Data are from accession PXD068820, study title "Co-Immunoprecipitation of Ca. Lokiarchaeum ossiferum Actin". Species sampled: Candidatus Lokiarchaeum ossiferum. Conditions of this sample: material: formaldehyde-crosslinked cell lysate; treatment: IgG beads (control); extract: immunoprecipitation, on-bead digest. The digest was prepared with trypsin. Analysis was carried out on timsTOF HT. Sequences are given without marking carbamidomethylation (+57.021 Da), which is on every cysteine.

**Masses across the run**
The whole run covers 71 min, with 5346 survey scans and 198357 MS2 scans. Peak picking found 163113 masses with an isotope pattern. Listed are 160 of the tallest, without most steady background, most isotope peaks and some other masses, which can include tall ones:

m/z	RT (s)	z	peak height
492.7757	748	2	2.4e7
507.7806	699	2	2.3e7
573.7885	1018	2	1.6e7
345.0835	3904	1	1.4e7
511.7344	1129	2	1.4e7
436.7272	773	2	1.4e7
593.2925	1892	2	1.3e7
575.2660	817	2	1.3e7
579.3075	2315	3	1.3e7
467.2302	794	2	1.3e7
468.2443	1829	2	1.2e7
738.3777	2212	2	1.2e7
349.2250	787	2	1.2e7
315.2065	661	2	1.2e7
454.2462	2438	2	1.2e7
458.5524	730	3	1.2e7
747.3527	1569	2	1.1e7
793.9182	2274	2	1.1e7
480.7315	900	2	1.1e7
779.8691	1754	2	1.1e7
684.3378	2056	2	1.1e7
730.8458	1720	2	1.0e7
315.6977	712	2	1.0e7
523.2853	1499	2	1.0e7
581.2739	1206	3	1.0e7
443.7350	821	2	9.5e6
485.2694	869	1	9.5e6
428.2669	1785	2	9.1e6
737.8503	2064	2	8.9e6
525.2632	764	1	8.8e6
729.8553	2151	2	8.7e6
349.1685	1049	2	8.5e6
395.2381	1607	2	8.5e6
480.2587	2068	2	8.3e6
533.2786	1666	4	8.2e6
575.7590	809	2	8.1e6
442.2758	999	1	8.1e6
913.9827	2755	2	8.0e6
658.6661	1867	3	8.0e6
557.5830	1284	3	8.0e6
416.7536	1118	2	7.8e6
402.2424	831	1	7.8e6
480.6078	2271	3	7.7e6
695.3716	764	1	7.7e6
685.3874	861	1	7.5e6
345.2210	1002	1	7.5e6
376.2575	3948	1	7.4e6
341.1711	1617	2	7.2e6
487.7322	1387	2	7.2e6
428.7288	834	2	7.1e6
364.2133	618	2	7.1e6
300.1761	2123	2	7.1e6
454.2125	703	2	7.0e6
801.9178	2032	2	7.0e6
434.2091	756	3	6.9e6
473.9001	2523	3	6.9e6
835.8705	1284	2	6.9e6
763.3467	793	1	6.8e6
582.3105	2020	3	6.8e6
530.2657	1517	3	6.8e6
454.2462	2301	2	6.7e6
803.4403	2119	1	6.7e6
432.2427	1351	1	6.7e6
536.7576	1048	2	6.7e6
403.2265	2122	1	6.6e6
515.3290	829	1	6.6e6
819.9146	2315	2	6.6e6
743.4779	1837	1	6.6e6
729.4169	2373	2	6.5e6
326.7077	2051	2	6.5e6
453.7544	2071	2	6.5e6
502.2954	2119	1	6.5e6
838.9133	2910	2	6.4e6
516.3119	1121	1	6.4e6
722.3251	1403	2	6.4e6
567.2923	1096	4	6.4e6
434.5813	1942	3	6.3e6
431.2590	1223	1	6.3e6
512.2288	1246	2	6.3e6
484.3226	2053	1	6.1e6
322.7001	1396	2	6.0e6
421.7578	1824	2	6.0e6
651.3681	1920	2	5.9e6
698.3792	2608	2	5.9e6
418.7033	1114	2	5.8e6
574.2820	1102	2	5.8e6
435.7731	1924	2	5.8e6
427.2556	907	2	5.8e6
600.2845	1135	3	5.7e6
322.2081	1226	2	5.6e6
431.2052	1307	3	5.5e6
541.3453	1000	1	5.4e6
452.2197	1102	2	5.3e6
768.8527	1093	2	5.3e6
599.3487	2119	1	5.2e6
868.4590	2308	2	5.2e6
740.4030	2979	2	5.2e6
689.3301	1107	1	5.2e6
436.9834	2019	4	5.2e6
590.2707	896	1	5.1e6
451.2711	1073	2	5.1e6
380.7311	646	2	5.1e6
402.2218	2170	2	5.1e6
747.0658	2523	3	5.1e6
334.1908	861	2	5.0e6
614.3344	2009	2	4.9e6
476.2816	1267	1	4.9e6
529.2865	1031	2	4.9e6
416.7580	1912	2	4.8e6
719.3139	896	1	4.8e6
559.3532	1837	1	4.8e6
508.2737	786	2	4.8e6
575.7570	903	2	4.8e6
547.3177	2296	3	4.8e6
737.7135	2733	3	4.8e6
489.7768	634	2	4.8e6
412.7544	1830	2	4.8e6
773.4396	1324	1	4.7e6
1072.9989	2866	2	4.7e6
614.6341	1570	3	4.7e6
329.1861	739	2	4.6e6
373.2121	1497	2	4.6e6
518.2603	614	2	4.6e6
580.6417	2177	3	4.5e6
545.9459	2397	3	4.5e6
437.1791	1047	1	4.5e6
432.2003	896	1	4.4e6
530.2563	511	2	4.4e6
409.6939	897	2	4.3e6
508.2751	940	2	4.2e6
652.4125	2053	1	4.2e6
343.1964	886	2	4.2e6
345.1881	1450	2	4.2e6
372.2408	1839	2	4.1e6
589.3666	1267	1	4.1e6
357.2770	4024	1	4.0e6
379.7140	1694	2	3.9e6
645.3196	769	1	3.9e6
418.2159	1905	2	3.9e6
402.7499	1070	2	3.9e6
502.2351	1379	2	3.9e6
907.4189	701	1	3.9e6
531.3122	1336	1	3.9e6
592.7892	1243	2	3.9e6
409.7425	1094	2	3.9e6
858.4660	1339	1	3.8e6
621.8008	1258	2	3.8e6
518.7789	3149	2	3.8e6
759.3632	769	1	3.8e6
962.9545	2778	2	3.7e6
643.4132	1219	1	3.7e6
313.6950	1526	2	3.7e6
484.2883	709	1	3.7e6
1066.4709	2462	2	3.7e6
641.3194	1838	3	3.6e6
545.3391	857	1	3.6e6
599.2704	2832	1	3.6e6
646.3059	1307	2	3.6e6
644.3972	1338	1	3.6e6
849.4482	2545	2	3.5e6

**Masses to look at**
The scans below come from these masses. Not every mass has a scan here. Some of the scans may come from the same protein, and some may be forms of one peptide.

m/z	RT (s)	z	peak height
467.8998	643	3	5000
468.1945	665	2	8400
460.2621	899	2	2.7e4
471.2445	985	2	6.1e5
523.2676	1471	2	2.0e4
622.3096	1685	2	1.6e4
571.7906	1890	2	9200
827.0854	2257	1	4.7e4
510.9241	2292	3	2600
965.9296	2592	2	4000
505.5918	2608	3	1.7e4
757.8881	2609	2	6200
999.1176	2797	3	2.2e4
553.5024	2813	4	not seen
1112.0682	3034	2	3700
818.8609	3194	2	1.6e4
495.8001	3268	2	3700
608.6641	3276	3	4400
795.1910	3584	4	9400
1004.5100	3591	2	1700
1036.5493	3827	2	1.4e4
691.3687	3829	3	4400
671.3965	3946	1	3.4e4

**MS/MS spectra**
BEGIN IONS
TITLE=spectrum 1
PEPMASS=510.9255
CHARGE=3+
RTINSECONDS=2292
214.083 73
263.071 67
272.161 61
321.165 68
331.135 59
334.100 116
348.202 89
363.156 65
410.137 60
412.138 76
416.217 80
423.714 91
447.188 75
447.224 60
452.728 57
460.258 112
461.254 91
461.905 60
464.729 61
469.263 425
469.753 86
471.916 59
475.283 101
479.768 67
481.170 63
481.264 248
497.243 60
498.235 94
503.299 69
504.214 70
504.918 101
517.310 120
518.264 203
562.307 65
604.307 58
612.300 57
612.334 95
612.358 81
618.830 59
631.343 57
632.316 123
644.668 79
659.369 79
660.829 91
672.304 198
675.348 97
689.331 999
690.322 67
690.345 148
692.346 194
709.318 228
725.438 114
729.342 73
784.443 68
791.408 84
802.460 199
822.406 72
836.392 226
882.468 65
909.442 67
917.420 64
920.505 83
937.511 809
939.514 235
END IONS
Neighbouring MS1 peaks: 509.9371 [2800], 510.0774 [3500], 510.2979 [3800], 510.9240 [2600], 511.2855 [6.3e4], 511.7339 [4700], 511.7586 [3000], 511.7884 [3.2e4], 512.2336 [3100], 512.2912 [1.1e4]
Fragment annotation: 475.283: y4+; 612.358: y5+; 725.438: y6+; 937.511: y8+; 469.263: y8++; 618.830: y11++; 692.346: y12++; 461.905: y12+++; 410.137: b3+; 481.170: b4+; 460.258: y8-H2O++; 504.918: precursor-H2O+++; 447.188: internal M[+15.9949]DAI
Match: FM[+15.9949]DAIPDLHTQVK
Confidence in the match: near certain, 99%
Source protein: NADH:ubiquinone oxidoreductase-like 20kDa subunit domain-containing protein (NEF87_001642, A0ABY6HR48)

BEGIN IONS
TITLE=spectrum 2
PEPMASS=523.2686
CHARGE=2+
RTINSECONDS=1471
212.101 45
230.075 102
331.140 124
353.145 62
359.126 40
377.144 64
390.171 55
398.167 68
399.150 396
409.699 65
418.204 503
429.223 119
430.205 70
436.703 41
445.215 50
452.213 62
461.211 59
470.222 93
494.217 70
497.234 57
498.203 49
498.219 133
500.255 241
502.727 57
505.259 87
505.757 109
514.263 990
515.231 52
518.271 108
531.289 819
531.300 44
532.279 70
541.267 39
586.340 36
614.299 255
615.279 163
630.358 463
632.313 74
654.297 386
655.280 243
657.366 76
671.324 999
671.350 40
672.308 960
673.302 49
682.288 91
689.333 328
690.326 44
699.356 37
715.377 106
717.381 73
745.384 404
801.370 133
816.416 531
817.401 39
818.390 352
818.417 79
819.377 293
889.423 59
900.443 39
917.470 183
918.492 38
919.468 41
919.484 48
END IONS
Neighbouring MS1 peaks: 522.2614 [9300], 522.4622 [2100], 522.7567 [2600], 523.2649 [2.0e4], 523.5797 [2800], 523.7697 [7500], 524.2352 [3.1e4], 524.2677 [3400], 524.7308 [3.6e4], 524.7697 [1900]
Fragment annotation: 418.204: y4+; 531.289: y5+; 630.358: y6+; 745.384: y7+; 816.416: y8+; 917.470: y9+; 900.443: y9-NH3+; 212.101: b2-H2O+; 398.167: b4-H2O+; 399.150: b4-NH3+; 497.234: b5-H2O+; 498.219: b5-NH3+; 514.263: precursor-H2O++
Match: QTADVLGEGR
Confidence in the match: near certain, 99%
Source protein: Roadblock/LAMTOR2 domain-containing protein (NEF87_005051, A0ABY6I1V9)

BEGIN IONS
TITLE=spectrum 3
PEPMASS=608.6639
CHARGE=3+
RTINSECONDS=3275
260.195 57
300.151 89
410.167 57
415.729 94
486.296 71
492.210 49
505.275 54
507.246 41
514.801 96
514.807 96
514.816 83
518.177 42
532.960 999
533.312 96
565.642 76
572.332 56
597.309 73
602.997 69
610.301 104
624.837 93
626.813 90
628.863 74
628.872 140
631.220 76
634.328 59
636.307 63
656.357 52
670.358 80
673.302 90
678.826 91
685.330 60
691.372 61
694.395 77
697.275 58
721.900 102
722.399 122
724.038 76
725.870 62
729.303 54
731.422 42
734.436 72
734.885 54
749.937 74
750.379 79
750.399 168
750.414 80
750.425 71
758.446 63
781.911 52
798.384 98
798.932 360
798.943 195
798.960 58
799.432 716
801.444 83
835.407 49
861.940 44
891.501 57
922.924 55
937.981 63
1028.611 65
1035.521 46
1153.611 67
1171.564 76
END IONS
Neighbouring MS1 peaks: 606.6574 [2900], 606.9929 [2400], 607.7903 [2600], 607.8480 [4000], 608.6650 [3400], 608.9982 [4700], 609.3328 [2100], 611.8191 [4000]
Fragment annotation: 260.195: y2+; 1028.611: y9+; 514.807: y9++; 572.332: y10++; 628.863: y11++; 721.900: y13++; 750.399: y14++; 798.932: y15++; 532.960: y15+++; 602.997: precursor-NH3+++; 722.399: y13++ iso1
Match: LNPGGELDALIREDALK
Confidence in the match: very likely, 90%
Source protein: KH and PIN-domain containing protein (NEF87_000660, A0ABY6HLX1)

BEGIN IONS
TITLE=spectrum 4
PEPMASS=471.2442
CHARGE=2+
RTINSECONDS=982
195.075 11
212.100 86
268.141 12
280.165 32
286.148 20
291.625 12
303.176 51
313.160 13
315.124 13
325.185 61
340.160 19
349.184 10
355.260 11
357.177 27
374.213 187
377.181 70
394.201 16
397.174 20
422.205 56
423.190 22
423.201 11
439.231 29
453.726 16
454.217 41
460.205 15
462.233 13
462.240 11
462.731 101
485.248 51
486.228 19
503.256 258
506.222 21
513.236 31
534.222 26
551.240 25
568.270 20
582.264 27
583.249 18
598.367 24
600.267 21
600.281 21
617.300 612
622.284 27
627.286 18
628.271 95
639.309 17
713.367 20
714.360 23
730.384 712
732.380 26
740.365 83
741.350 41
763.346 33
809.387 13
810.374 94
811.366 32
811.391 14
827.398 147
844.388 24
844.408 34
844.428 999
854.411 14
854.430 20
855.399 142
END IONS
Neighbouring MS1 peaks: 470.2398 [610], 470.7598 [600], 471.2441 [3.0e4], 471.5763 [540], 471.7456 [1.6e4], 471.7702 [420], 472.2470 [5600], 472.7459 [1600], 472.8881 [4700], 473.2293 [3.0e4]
Fragment annotation: none
Match: unknown

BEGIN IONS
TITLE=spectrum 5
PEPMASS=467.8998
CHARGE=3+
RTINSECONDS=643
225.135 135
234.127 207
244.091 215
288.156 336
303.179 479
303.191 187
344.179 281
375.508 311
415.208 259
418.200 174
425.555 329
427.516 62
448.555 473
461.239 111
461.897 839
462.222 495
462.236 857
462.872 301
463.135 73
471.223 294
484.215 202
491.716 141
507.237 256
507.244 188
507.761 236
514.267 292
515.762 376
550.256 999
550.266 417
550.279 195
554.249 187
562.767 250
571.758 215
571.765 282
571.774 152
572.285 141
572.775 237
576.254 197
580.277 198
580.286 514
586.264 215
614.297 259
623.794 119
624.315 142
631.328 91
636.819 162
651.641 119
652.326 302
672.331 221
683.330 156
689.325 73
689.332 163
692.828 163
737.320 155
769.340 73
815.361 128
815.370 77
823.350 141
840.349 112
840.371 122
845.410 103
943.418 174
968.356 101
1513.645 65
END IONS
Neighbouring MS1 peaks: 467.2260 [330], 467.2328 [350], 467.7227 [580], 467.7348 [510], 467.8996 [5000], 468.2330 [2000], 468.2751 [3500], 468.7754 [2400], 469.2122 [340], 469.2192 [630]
Fragment annotation: 303.179: y2+; 418.200: y3+; 689.332: y5+; 515.762: y8++; 580.286: y9++; 636.819: y10++; 550.256: b9++; 614.297: b10++; 507.244: y8-NH3++; 571.765: y9-NH3++; 344.179: a3+; 461.897: precursor-H2O+++; 462.222: precursor-NH3+++
Match: EIEANRDRDQR
Confidence in the match: very likely, 95%
Source protein: Roadblock/LAMTOR2 domain-containing protein (NEF87_004479, A0ABY6I0G4)

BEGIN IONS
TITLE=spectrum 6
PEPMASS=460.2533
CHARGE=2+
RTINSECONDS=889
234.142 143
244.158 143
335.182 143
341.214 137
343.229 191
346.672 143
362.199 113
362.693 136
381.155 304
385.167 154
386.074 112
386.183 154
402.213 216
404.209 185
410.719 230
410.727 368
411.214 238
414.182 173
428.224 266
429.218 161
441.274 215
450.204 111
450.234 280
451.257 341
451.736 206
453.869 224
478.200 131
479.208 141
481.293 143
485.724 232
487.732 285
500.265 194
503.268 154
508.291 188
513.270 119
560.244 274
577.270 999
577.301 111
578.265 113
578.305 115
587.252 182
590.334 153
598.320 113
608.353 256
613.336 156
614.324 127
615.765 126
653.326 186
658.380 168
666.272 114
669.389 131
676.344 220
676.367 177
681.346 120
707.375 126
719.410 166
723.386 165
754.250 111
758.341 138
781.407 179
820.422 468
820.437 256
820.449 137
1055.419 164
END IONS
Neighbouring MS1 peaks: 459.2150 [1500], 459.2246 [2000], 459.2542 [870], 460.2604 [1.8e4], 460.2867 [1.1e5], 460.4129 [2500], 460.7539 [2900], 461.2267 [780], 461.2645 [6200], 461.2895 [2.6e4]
Fragment annotation: 343.229: y3+; 608.353: y5+; 723.386: y6+; 362.199: y6++; 820.437: y7+; 410.719: y7++; 577.270: b5+; 676.344: b6+; 402.213: y7-NH3++; 560.244: b5-NH3+; 451.257: precursor-H2O++; 451.736: precursor-NH3++; 381.155: internal DQH
Match: VPDQHVPK
Confidence in the match: very likely, 90%
Source protein: NADH:ubiquinone oxidoreductase-like 20kDa subunit domain-containing protein (NEF87_001642, A0ABY6HR48)

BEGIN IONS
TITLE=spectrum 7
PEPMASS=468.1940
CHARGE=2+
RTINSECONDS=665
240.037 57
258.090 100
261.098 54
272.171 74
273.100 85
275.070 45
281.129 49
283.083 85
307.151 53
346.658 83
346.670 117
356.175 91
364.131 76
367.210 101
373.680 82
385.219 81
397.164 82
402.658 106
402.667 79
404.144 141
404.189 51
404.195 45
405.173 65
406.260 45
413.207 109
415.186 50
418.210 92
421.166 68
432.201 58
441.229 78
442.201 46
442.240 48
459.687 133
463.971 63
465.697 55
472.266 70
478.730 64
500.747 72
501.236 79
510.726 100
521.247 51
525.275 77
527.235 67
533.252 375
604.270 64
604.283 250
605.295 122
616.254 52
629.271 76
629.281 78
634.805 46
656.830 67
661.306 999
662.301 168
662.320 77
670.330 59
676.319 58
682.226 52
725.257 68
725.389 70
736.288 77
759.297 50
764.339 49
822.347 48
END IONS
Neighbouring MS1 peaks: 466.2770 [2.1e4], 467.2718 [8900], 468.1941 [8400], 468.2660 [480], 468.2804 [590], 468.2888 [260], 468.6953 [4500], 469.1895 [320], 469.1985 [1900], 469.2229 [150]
Fragment annotation: 272.171: y2+; 432.201: y3+; 533.252: y4+; 604.283: y5+; 661.306: y6+; 402.658: y7-NH3++
Match: GGCGATCPR
Confidence in the match: near certain, 99%
Source protein: NADH:ubiquinone oxidoreductase-like 20kDa subunit domain-containing protein (NEF87_001642, A0ABY6HR48)

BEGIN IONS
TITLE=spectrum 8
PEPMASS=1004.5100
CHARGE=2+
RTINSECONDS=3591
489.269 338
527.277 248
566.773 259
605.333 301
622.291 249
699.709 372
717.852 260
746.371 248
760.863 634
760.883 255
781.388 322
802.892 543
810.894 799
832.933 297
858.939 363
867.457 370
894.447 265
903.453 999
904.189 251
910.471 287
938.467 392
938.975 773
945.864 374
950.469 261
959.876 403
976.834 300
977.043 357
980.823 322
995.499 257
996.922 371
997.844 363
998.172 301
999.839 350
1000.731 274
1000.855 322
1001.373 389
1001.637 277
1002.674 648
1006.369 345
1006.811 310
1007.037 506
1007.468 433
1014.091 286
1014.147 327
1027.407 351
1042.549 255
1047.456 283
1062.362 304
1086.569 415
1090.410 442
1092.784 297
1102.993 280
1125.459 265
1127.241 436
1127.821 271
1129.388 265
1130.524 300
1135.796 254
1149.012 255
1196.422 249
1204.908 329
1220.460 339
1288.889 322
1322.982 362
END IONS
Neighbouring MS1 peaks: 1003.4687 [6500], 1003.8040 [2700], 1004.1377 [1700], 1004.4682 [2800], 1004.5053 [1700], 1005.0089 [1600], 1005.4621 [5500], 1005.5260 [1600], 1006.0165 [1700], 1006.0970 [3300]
Fragment annotation: none
Match: not identified

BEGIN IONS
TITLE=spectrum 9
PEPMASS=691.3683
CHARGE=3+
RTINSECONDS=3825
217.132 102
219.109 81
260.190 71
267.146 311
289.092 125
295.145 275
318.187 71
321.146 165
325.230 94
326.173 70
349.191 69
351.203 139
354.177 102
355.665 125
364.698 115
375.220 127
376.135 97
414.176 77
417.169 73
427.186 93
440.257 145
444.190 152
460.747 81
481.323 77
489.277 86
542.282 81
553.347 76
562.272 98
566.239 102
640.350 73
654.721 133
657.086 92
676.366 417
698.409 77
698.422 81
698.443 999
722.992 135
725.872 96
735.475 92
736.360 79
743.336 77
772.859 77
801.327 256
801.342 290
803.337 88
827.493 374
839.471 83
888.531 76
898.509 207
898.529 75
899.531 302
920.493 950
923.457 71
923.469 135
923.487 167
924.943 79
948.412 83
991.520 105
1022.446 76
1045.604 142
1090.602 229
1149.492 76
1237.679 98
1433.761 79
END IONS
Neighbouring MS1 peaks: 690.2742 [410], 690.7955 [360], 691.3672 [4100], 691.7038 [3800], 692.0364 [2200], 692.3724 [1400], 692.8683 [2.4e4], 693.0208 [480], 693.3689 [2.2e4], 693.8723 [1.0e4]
Fragment annotation: 375.220: y3+; 698.443: y6+; 827.493: y7+; 898.529: y8+; 1045.604: y9+; 923.469: y17++; 640.350: b6+
Match: IIPVGCVGACFAEPILDIK
Confidence in the match: very likely, 90%
Source protein: 4Fe-4S ferredoxin-type domain-containing protein (NEF87_001208, A0ABY6HN34)

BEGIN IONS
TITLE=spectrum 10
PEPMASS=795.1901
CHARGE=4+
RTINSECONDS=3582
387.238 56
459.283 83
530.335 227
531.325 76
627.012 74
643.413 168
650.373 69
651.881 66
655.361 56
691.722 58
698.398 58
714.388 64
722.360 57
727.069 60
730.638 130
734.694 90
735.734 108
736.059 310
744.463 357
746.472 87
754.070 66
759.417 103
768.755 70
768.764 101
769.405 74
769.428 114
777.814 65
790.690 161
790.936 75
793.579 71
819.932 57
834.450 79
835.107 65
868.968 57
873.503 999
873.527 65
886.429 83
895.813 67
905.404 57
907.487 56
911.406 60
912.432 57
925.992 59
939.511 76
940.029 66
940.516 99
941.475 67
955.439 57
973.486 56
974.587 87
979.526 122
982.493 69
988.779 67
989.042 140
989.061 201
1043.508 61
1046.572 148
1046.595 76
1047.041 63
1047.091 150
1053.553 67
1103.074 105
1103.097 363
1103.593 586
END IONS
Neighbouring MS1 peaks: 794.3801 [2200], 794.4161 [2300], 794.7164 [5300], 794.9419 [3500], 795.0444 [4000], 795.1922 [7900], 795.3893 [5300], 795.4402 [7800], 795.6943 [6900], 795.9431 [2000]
Fragment annotation: 530.335: y5+; 643.413: y6+; 744.463: y7+; 873.503: y8+; 979.526: y27+++; 655.361: b12++; 790.936: b14++; 939.511: b17++; 989.042: b18++; 1046.572: b19++; 1103.593: b20++; 736.059: b20+++; 868.968: y16-NH3++; 925.992: y17-H2O++; 790.690: precursor-H2O++++
Match: IKPPYPAVSGLWDRPTVVN[+0.9840]NVETIAQLAK
Confidence in the match: toss-up, 55%
Not ruled out: IKPPYPAVSGLWDRPTVVNNVETIAQLAK selected as M+1 - long shot, 25%; IKPPYPAVSGLWDRPTVVNN[+0.9840]VETIAQLAK - long shot, 5%
Source protein: 4Fe-4S ferredoxin-type domain-containing protein (NEF87_001208, A0ABY6HN34)

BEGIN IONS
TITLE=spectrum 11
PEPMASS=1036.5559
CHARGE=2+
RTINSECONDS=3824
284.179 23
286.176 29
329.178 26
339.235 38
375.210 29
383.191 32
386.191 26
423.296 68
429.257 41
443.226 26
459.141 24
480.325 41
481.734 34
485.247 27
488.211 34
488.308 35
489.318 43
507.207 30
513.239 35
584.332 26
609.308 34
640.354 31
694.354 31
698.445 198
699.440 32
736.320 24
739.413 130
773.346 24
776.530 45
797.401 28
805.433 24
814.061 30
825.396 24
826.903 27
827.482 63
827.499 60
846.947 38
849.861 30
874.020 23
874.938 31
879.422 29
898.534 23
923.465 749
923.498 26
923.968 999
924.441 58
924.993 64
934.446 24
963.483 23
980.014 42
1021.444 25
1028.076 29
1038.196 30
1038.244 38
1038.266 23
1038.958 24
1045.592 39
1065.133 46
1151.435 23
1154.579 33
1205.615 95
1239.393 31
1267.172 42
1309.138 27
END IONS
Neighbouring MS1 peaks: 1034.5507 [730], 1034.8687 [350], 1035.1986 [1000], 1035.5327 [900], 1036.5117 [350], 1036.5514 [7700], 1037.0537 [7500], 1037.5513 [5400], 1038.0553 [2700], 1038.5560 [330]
Same neutral mass as scan 9, at another charge and at about the same time. Recurring here: that scan's b6+, y6+, y7+, y8+, y9+ and y17++.
Fragment annotation: 488.308: y4+; 698.445: y6+; 827.482: y7+; 898.534: y8+; 1045.592: y9+; 1205.615: y10+; 825.396: y15++; 874.938: y16++; 923.465: y17++; 980.014: y18++; 423.296: b4+; 480.325: b5+; 640.354: b6+; 739.413: b7+; 923.968: y17++ iso1
Match: IIPVGCVGACFAEPILDIK
Confidence in the match: near certain, 99%
Source protein: 4Fe-4S ferredoxin-type domain-containing protein (NEF87_001208, A0ABY6HN34)

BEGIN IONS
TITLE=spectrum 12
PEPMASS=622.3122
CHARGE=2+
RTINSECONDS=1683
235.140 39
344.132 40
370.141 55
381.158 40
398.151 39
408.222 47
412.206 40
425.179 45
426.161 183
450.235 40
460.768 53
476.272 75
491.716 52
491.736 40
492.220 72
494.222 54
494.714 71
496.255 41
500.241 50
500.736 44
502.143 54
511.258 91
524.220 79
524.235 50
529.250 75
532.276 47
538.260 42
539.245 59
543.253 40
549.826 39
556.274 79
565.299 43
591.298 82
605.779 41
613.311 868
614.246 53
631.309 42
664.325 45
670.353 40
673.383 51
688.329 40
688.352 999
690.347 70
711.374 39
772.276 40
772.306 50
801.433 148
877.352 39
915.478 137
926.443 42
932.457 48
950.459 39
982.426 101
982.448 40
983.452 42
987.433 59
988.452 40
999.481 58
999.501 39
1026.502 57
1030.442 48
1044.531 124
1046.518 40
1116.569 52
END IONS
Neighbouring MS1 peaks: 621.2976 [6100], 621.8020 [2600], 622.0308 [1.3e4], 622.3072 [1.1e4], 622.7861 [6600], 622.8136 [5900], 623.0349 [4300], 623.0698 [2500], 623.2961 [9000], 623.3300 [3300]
Fragment annotation: 476.272: y4+; 591.298: y5+; 688.352: y6+; 801.433: y7+; 915.478: y8+; 1044.531: y9+; 556.274: b5+; 1026.502: y9-H2O+; 425.179: b4-H2O+; 426.161: b4-NH3+; 538.260: b5-H2O+; 539.245: b5-NH3+; 950.459: b9-H2O+; 613.311: precursor-H2O++
Match: QAENLPDVTEK
Confidence in the match: near certain, 99%
Source protein: Uncharacterized protein (NEF87_004636, A0ABY6HYD1)

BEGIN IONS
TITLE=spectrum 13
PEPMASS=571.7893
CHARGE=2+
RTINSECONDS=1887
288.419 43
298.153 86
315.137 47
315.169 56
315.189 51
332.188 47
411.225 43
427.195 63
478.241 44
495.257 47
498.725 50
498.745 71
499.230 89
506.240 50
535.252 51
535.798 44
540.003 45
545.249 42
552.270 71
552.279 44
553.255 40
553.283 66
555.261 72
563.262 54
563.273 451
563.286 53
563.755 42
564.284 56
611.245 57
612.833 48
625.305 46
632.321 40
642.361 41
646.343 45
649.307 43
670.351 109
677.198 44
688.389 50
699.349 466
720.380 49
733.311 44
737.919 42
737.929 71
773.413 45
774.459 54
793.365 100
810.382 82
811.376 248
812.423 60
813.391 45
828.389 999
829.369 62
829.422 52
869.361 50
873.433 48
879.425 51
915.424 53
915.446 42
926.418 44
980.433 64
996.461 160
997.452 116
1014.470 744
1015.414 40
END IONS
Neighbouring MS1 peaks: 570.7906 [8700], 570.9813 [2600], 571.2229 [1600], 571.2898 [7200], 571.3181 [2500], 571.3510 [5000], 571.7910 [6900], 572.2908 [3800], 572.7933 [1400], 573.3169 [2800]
Fragment annotation: 332.188: y3+; 495.257: y4+; 552.279: y5+; 699.349: y6+; 828.389: y7+; 1014.470: y8+; 811.376: b6+; 996.461: b8+; 498.725: b8++; 315.169: y3-NH3+; 535.252: y5-NH3+; 810.382: y7-H2O+; 997.452: y8-NH3+; 499.230: y8-NH3++; 298.153: b2-NH3+; 427.195: b3-NH3+; 793.365: b6-H2O+; 563.273: precursor-NH3++
Match: KWEFGYNAK
Confidence in the match: near certain, 99%
Source protein: 4Fe-4S ferredoxin-type domain-containing protein (NEF87_001208, A0ABY6HN34)

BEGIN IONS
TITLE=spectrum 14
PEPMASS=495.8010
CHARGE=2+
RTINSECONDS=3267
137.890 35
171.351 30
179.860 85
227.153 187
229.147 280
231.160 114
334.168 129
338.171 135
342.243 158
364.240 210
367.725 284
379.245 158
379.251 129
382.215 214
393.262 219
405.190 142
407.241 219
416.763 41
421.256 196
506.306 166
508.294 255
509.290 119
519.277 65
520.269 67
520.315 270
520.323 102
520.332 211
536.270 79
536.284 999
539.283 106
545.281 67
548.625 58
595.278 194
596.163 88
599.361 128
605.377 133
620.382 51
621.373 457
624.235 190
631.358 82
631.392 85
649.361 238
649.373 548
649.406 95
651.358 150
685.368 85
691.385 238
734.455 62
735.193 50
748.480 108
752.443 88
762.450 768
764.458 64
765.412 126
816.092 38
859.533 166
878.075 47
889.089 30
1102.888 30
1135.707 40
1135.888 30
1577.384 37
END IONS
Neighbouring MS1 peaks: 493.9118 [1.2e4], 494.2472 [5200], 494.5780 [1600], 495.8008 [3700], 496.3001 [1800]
Fragment annotation: 342.243: y3+; 649.406: y6+; 748.480: y7+; 536.284: b5+; 649.361: b6+; 762.450: b7+; 631.358: b6-H2O+; 421.256: b8-H2O++; 621.373: a6+; 734.455: a7+; 407.241: internal VGHI
Match: LEVGHILPL
Confidence in the match: very likely, 95%
Source protein: Alanine dehydrogenase (NEF87_000649, A0ABY6HLI1)

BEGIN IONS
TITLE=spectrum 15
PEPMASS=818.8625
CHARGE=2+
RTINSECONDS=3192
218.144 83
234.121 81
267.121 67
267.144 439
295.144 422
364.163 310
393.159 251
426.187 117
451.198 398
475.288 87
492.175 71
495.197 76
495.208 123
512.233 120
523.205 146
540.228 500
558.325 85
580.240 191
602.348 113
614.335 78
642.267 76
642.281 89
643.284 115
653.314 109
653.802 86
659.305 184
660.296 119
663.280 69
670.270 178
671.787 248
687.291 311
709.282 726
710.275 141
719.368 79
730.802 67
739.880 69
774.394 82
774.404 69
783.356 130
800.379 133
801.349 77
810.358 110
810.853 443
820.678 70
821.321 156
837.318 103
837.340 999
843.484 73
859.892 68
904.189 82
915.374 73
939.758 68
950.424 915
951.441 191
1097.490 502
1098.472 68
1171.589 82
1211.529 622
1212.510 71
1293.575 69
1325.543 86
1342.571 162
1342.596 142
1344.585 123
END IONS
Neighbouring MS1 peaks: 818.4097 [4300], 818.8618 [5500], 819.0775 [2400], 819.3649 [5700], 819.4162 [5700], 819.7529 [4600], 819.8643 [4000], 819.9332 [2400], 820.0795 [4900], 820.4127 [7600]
Fragment annotation: 364.163: y3+; 451.198: y4+; 580.240: y5+; 709.282: y6+; 837.340: y7+; 950.424: y8+; 1097.490: y9+; 1211.529: y10+; 1342.571: y11+; 671.787: y11++; 295.144: b2+; 426.187: b3+; 540.228: b4+; 687.291: b5+; 800.379: b6+; 1325.543: y11-NH3+; 663.280: y11-NH3++; 523.205: b4-NH3+; 670.270: b5-NH3+; 783.356: b6-NH3+; 267.144: a2+; 512.233: a4+; 659.305: a5+; 393.159: internal FMN
Match: FFMNFIQEESCGK
Confidence in the match: near certain, 99%
Source protein: 4Fe-4S ferredoxin-type domain-containing protein (NEF87_001208, A0ABY6HN34)

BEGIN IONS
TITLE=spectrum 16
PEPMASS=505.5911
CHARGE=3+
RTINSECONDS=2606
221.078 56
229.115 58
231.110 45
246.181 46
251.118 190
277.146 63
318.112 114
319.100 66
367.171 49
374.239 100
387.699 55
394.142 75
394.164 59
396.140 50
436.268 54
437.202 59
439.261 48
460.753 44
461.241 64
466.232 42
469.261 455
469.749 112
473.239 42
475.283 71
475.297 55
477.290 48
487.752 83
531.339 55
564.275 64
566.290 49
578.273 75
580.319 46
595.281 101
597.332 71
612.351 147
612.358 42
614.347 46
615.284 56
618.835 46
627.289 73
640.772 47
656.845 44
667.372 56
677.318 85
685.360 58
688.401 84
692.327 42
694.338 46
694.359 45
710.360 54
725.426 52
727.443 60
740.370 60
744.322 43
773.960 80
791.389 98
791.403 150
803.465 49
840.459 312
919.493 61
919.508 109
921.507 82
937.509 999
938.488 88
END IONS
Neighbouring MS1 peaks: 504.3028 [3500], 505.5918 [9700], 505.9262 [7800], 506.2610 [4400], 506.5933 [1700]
Compared with scan 1, this peptide measures about 16.00 Da lighter. The peaks in common include scan 1's y4+, y5+, y6+, y8+, y8++ and y11++. Moved by the same mass: scan 1's b3+ to 394.142.
Fragment annotation: 246.181: y2+; 374.239: y3+; 475.283: y4+; 612.351: y5+; 725.426: y6+; 840.459: y7+; 937.509: y8+; 469.261: y8++; 618.835: y11++; 394.142: b3+; 578.273: b5+; 919.493: y8-H2O+; 460.753: y8-NH3++; 251.118: a2+; 318.112: internal MDA; 367.171: internal HTQ; 564.275: internal PDLHT
Match: FMDAIPDLHTQVK
Confidence in the match: near certain, 99%
Source protein: NADH:ubiquinone oxidoreductase-like 20kDa subunit domain-containing protein (NEF87_001642, A0ABY6HR48)

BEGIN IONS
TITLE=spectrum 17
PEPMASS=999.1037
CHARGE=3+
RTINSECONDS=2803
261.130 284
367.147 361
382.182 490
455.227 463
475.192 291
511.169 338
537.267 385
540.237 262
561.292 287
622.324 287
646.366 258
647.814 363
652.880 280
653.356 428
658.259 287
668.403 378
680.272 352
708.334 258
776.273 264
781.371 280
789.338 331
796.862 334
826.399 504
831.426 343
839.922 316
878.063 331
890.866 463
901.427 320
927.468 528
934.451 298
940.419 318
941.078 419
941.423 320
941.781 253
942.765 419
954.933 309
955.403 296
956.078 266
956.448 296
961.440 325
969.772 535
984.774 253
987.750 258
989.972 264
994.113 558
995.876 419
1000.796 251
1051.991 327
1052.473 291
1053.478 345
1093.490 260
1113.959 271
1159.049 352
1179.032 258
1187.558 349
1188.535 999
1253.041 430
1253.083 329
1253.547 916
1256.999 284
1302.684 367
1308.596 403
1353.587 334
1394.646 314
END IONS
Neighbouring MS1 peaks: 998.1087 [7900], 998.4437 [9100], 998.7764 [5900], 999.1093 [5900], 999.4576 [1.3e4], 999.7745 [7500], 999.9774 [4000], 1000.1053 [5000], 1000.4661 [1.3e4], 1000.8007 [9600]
Fragment annotation: none
Match: no confident match

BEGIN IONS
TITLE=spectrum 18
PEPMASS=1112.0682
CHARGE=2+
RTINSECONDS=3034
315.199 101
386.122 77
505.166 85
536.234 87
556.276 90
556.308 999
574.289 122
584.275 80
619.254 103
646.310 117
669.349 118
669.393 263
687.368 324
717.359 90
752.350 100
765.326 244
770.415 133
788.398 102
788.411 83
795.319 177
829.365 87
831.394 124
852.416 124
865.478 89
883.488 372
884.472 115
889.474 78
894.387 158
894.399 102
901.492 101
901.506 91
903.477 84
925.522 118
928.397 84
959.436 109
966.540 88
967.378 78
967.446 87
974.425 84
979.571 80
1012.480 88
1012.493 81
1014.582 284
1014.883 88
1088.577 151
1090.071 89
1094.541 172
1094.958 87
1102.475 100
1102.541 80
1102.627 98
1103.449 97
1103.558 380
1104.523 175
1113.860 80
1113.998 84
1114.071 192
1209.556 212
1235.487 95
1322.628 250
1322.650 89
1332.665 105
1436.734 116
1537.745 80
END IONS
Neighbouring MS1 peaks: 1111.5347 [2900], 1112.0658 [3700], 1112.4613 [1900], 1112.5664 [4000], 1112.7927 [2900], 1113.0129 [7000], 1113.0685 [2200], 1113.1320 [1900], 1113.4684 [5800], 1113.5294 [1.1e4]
Fragment annotation: 646.310: y5+; 717.359: y6+; 831.394: y7+; 959.436: y8+; 1209.556: y10+; 1322.628: y11+; 574.289: b6+; 687.368: b7+; 788.411: b8+; 901.506: b9+; 1014.582: b10+; 1104.523: y9-H2O+; 556.276: b6-H2O+; 669.349: b7-H2O+; 770.415: b8-H2O+; 883.488: b9-H2O+; 884.472: b9-NH3+; 1103.558: precursor-NH3++
Match: SGQSTILTIISYQNANQEQK
Confidence in the match: very likely, 90%
Source protein: Geranylfarnesyl diphosphate synthase (NEF87_003780, A0ABY6HVQ8)

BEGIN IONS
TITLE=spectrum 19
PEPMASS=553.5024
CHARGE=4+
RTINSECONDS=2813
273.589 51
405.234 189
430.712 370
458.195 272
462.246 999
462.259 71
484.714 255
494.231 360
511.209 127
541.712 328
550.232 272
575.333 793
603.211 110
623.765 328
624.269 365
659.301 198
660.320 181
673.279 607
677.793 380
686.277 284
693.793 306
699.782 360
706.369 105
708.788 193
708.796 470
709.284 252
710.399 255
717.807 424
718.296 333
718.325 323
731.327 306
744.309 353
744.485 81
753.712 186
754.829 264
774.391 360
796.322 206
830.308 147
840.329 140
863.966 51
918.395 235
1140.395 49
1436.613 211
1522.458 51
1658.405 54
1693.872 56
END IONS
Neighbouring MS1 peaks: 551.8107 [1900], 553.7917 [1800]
Fragment annotation: 405.234: y3+; 462.246: y4+; 575.333: y5+; 706.369: y6+; 484.714: b8++; 550.232: b9++; 623.765: b10++; 717.807: b12++; 541.712: b9-NH3++; 708.796: b12-H2O++; 709.284: b12-NH3++; 744.309: b13-H2O++; 624.269: b10++ iso1
Match: KSDEQHQDMFTSAMIGVMR
Confidence in the match: very likely, 90%
Source protein: Uncharacterized protein (NEF87_004636, A0ABY6HYD1)

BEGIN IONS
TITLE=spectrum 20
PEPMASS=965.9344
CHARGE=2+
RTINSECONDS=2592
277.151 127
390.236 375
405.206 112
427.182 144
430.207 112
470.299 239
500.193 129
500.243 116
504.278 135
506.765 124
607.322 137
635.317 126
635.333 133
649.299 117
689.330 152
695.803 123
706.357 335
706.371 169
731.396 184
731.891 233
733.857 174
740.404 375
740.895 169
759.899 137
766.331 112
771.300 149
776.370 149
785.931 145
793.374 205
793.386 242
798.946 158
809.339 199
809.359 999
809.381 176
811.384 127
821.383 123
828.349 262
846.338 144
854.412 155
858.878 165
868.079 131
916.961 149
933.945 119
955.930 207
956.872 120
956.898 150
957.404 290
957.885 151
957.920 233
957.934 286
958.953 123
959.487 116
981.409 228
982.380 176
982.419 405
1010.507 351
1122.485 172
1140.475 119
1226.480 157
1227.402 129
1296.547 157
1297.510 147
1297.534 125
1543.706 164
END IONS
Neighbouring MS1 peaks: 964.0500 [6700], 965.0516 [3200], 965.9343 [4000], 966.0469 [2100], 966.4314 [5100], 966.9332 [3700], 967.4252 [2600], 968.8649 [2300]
Fragment annotation: 809.359: y7+; 981.409: y9+; 771.300: y14++; 277.151: b2+; 390.236: b3+; 635.317: b5+; 706.357: b6+; 821.383: b7+; 1122.485: b10+; 689.330: b6-NH3+; 607.322: a5+; 793.386: a7+; 956.898: precursor-H2O++; 957.404: precursor-NH3++; 430.207: internal IMNA
Match: YIIMNADEGDPGAFM[+15.9949]DR
Confidence in the match: very likely, 85%
Not ruled out: YIIMNADEGDP[+15.9949]GAFMDR - long shot, 5%
Source protein: 4Fe-4S ferredoxin-type domain-containing protein (NEF87_001208, A0ABY6HN34)

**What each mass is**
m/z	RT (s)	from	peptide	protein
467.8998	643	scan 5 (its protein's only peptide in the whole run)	EIEANRDRDQR	Roadblock/LAMTOR2 domain-containing protein (A0ABY6I0G4) (rests on one peptide)
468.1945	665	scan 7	GGCGATCPR	NADH:ubiquinone oxidoreductase-like 20kDa subunit domain-containing protein (A0ABY6HR48)
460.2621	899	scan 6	VPDQHVPK	NADH:ubiquinone oxidoreductase-like 20kDa subunit domain-containing protein (A0ABY6HR48)
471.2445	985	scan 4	unknown	-
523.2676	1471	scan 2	QTADVLGEGR	Roadblock/LAMTOR2 domain-containing protein (A0ABY6I1V9)
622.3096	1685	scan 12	QAENLPDVTEK	Uncharacterized protein (A0ABY6HYD1)
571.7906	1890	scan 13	KWEFGYNAK	4Fe-4S ferredoxin-type domain-containing protein (A0ABY6HN34)
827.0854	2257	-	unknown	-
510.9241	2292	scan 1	FM[+15.9949]DAIPDLHTQVK	NADH:ubiquinone oxidoreductase-like 20kDa subunit domain-containing protein (A0ABY6HR48)
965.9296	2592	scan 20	YIIMNADEGDPGAFM[+15.9949]DR (site uncertain)	4Fe-4S ferredoxin-type domain-containing protein (A0ABY6HN34)
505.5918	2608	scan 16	FMDAIPDLHTQVK	NADH:ubiquinone oxidoreductase-like 20kDa subunit domain-containing protein (A0ABY6HR48)
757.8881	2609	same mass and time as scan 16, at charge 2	FMDAIPDLHTQVK	NADH:ubiquinone oxidoreductase-like 20kDa subunit domain-containing protein (A0ABY6HR48)
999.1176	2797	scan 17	unknown	-
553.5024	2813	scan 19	KSDEQHQDMFTSAMIGVMR	Uncharacterized protein (A0ABY6HYD1)
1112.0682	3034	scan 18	SGQSTILTIISYQNANQEQK	Geranylfarnesyl diphosphate synthase (A0ABY6HVQ8)
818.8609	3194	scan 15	FFMNFIQEESCGK	4Fe-4S ferredoxin-type domain-containing protein (A0ABY6HN34)
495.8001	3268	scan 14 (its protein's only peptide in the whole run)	LEVGHILPL	Alanine dehydrogenase (A0ABY6HLI1) (rests on one peptide)
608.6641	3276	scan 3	LNPGGELDALIREDALK	KH and PIN-domain containing protein (A0ABY6HLX1)
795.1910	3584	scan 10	IKPPYPAVSGLWDRPTVVN[+0.9840]NVETIAQLAK (modification uncertain)	4Fe-4S ferredoxin-type domain-containing protein (A0ABY6HN34)
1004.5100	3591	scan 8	unknown	-
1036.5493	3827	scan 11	IIPVGCVGACFAEPILDIK	4Fe-4S ferredoxin-type domain-containing protein (A0ABY6HN34)
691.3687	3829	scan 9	IIPVGCVGACFAEPILDIK	4Fe-4S ferredoxin-type domain-containing protein (A0ABY6HN34)
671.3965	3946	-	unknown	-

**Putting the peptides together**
- Scans 1, 6, 7 and 16: 3 peptides of NADH:ubiquinone oxidoreductase-like 20kDa subunit domain-containing protein (NEF87_001642, A0ABY6HR48). These scans cover residues 126-146 and 377-385 of its 450 residues.
- Scans 9, 10, 11, 13, 15 and 20: 5 peptides of 4Fe-4S ferredoxin-type domain-containing protein (NEF87_001208, A0ABY6HN34). These scans cover residues 71-89, 214-222, 229-245, 342-370 and 483-495 of its 642 residues.
- Scans 12 and 19: 2 peptides of Uncharacterized protein (NEF87_004636, A0ABY6HYD1). These scans cover residues 245-263 and 306-316 of its 369 residues.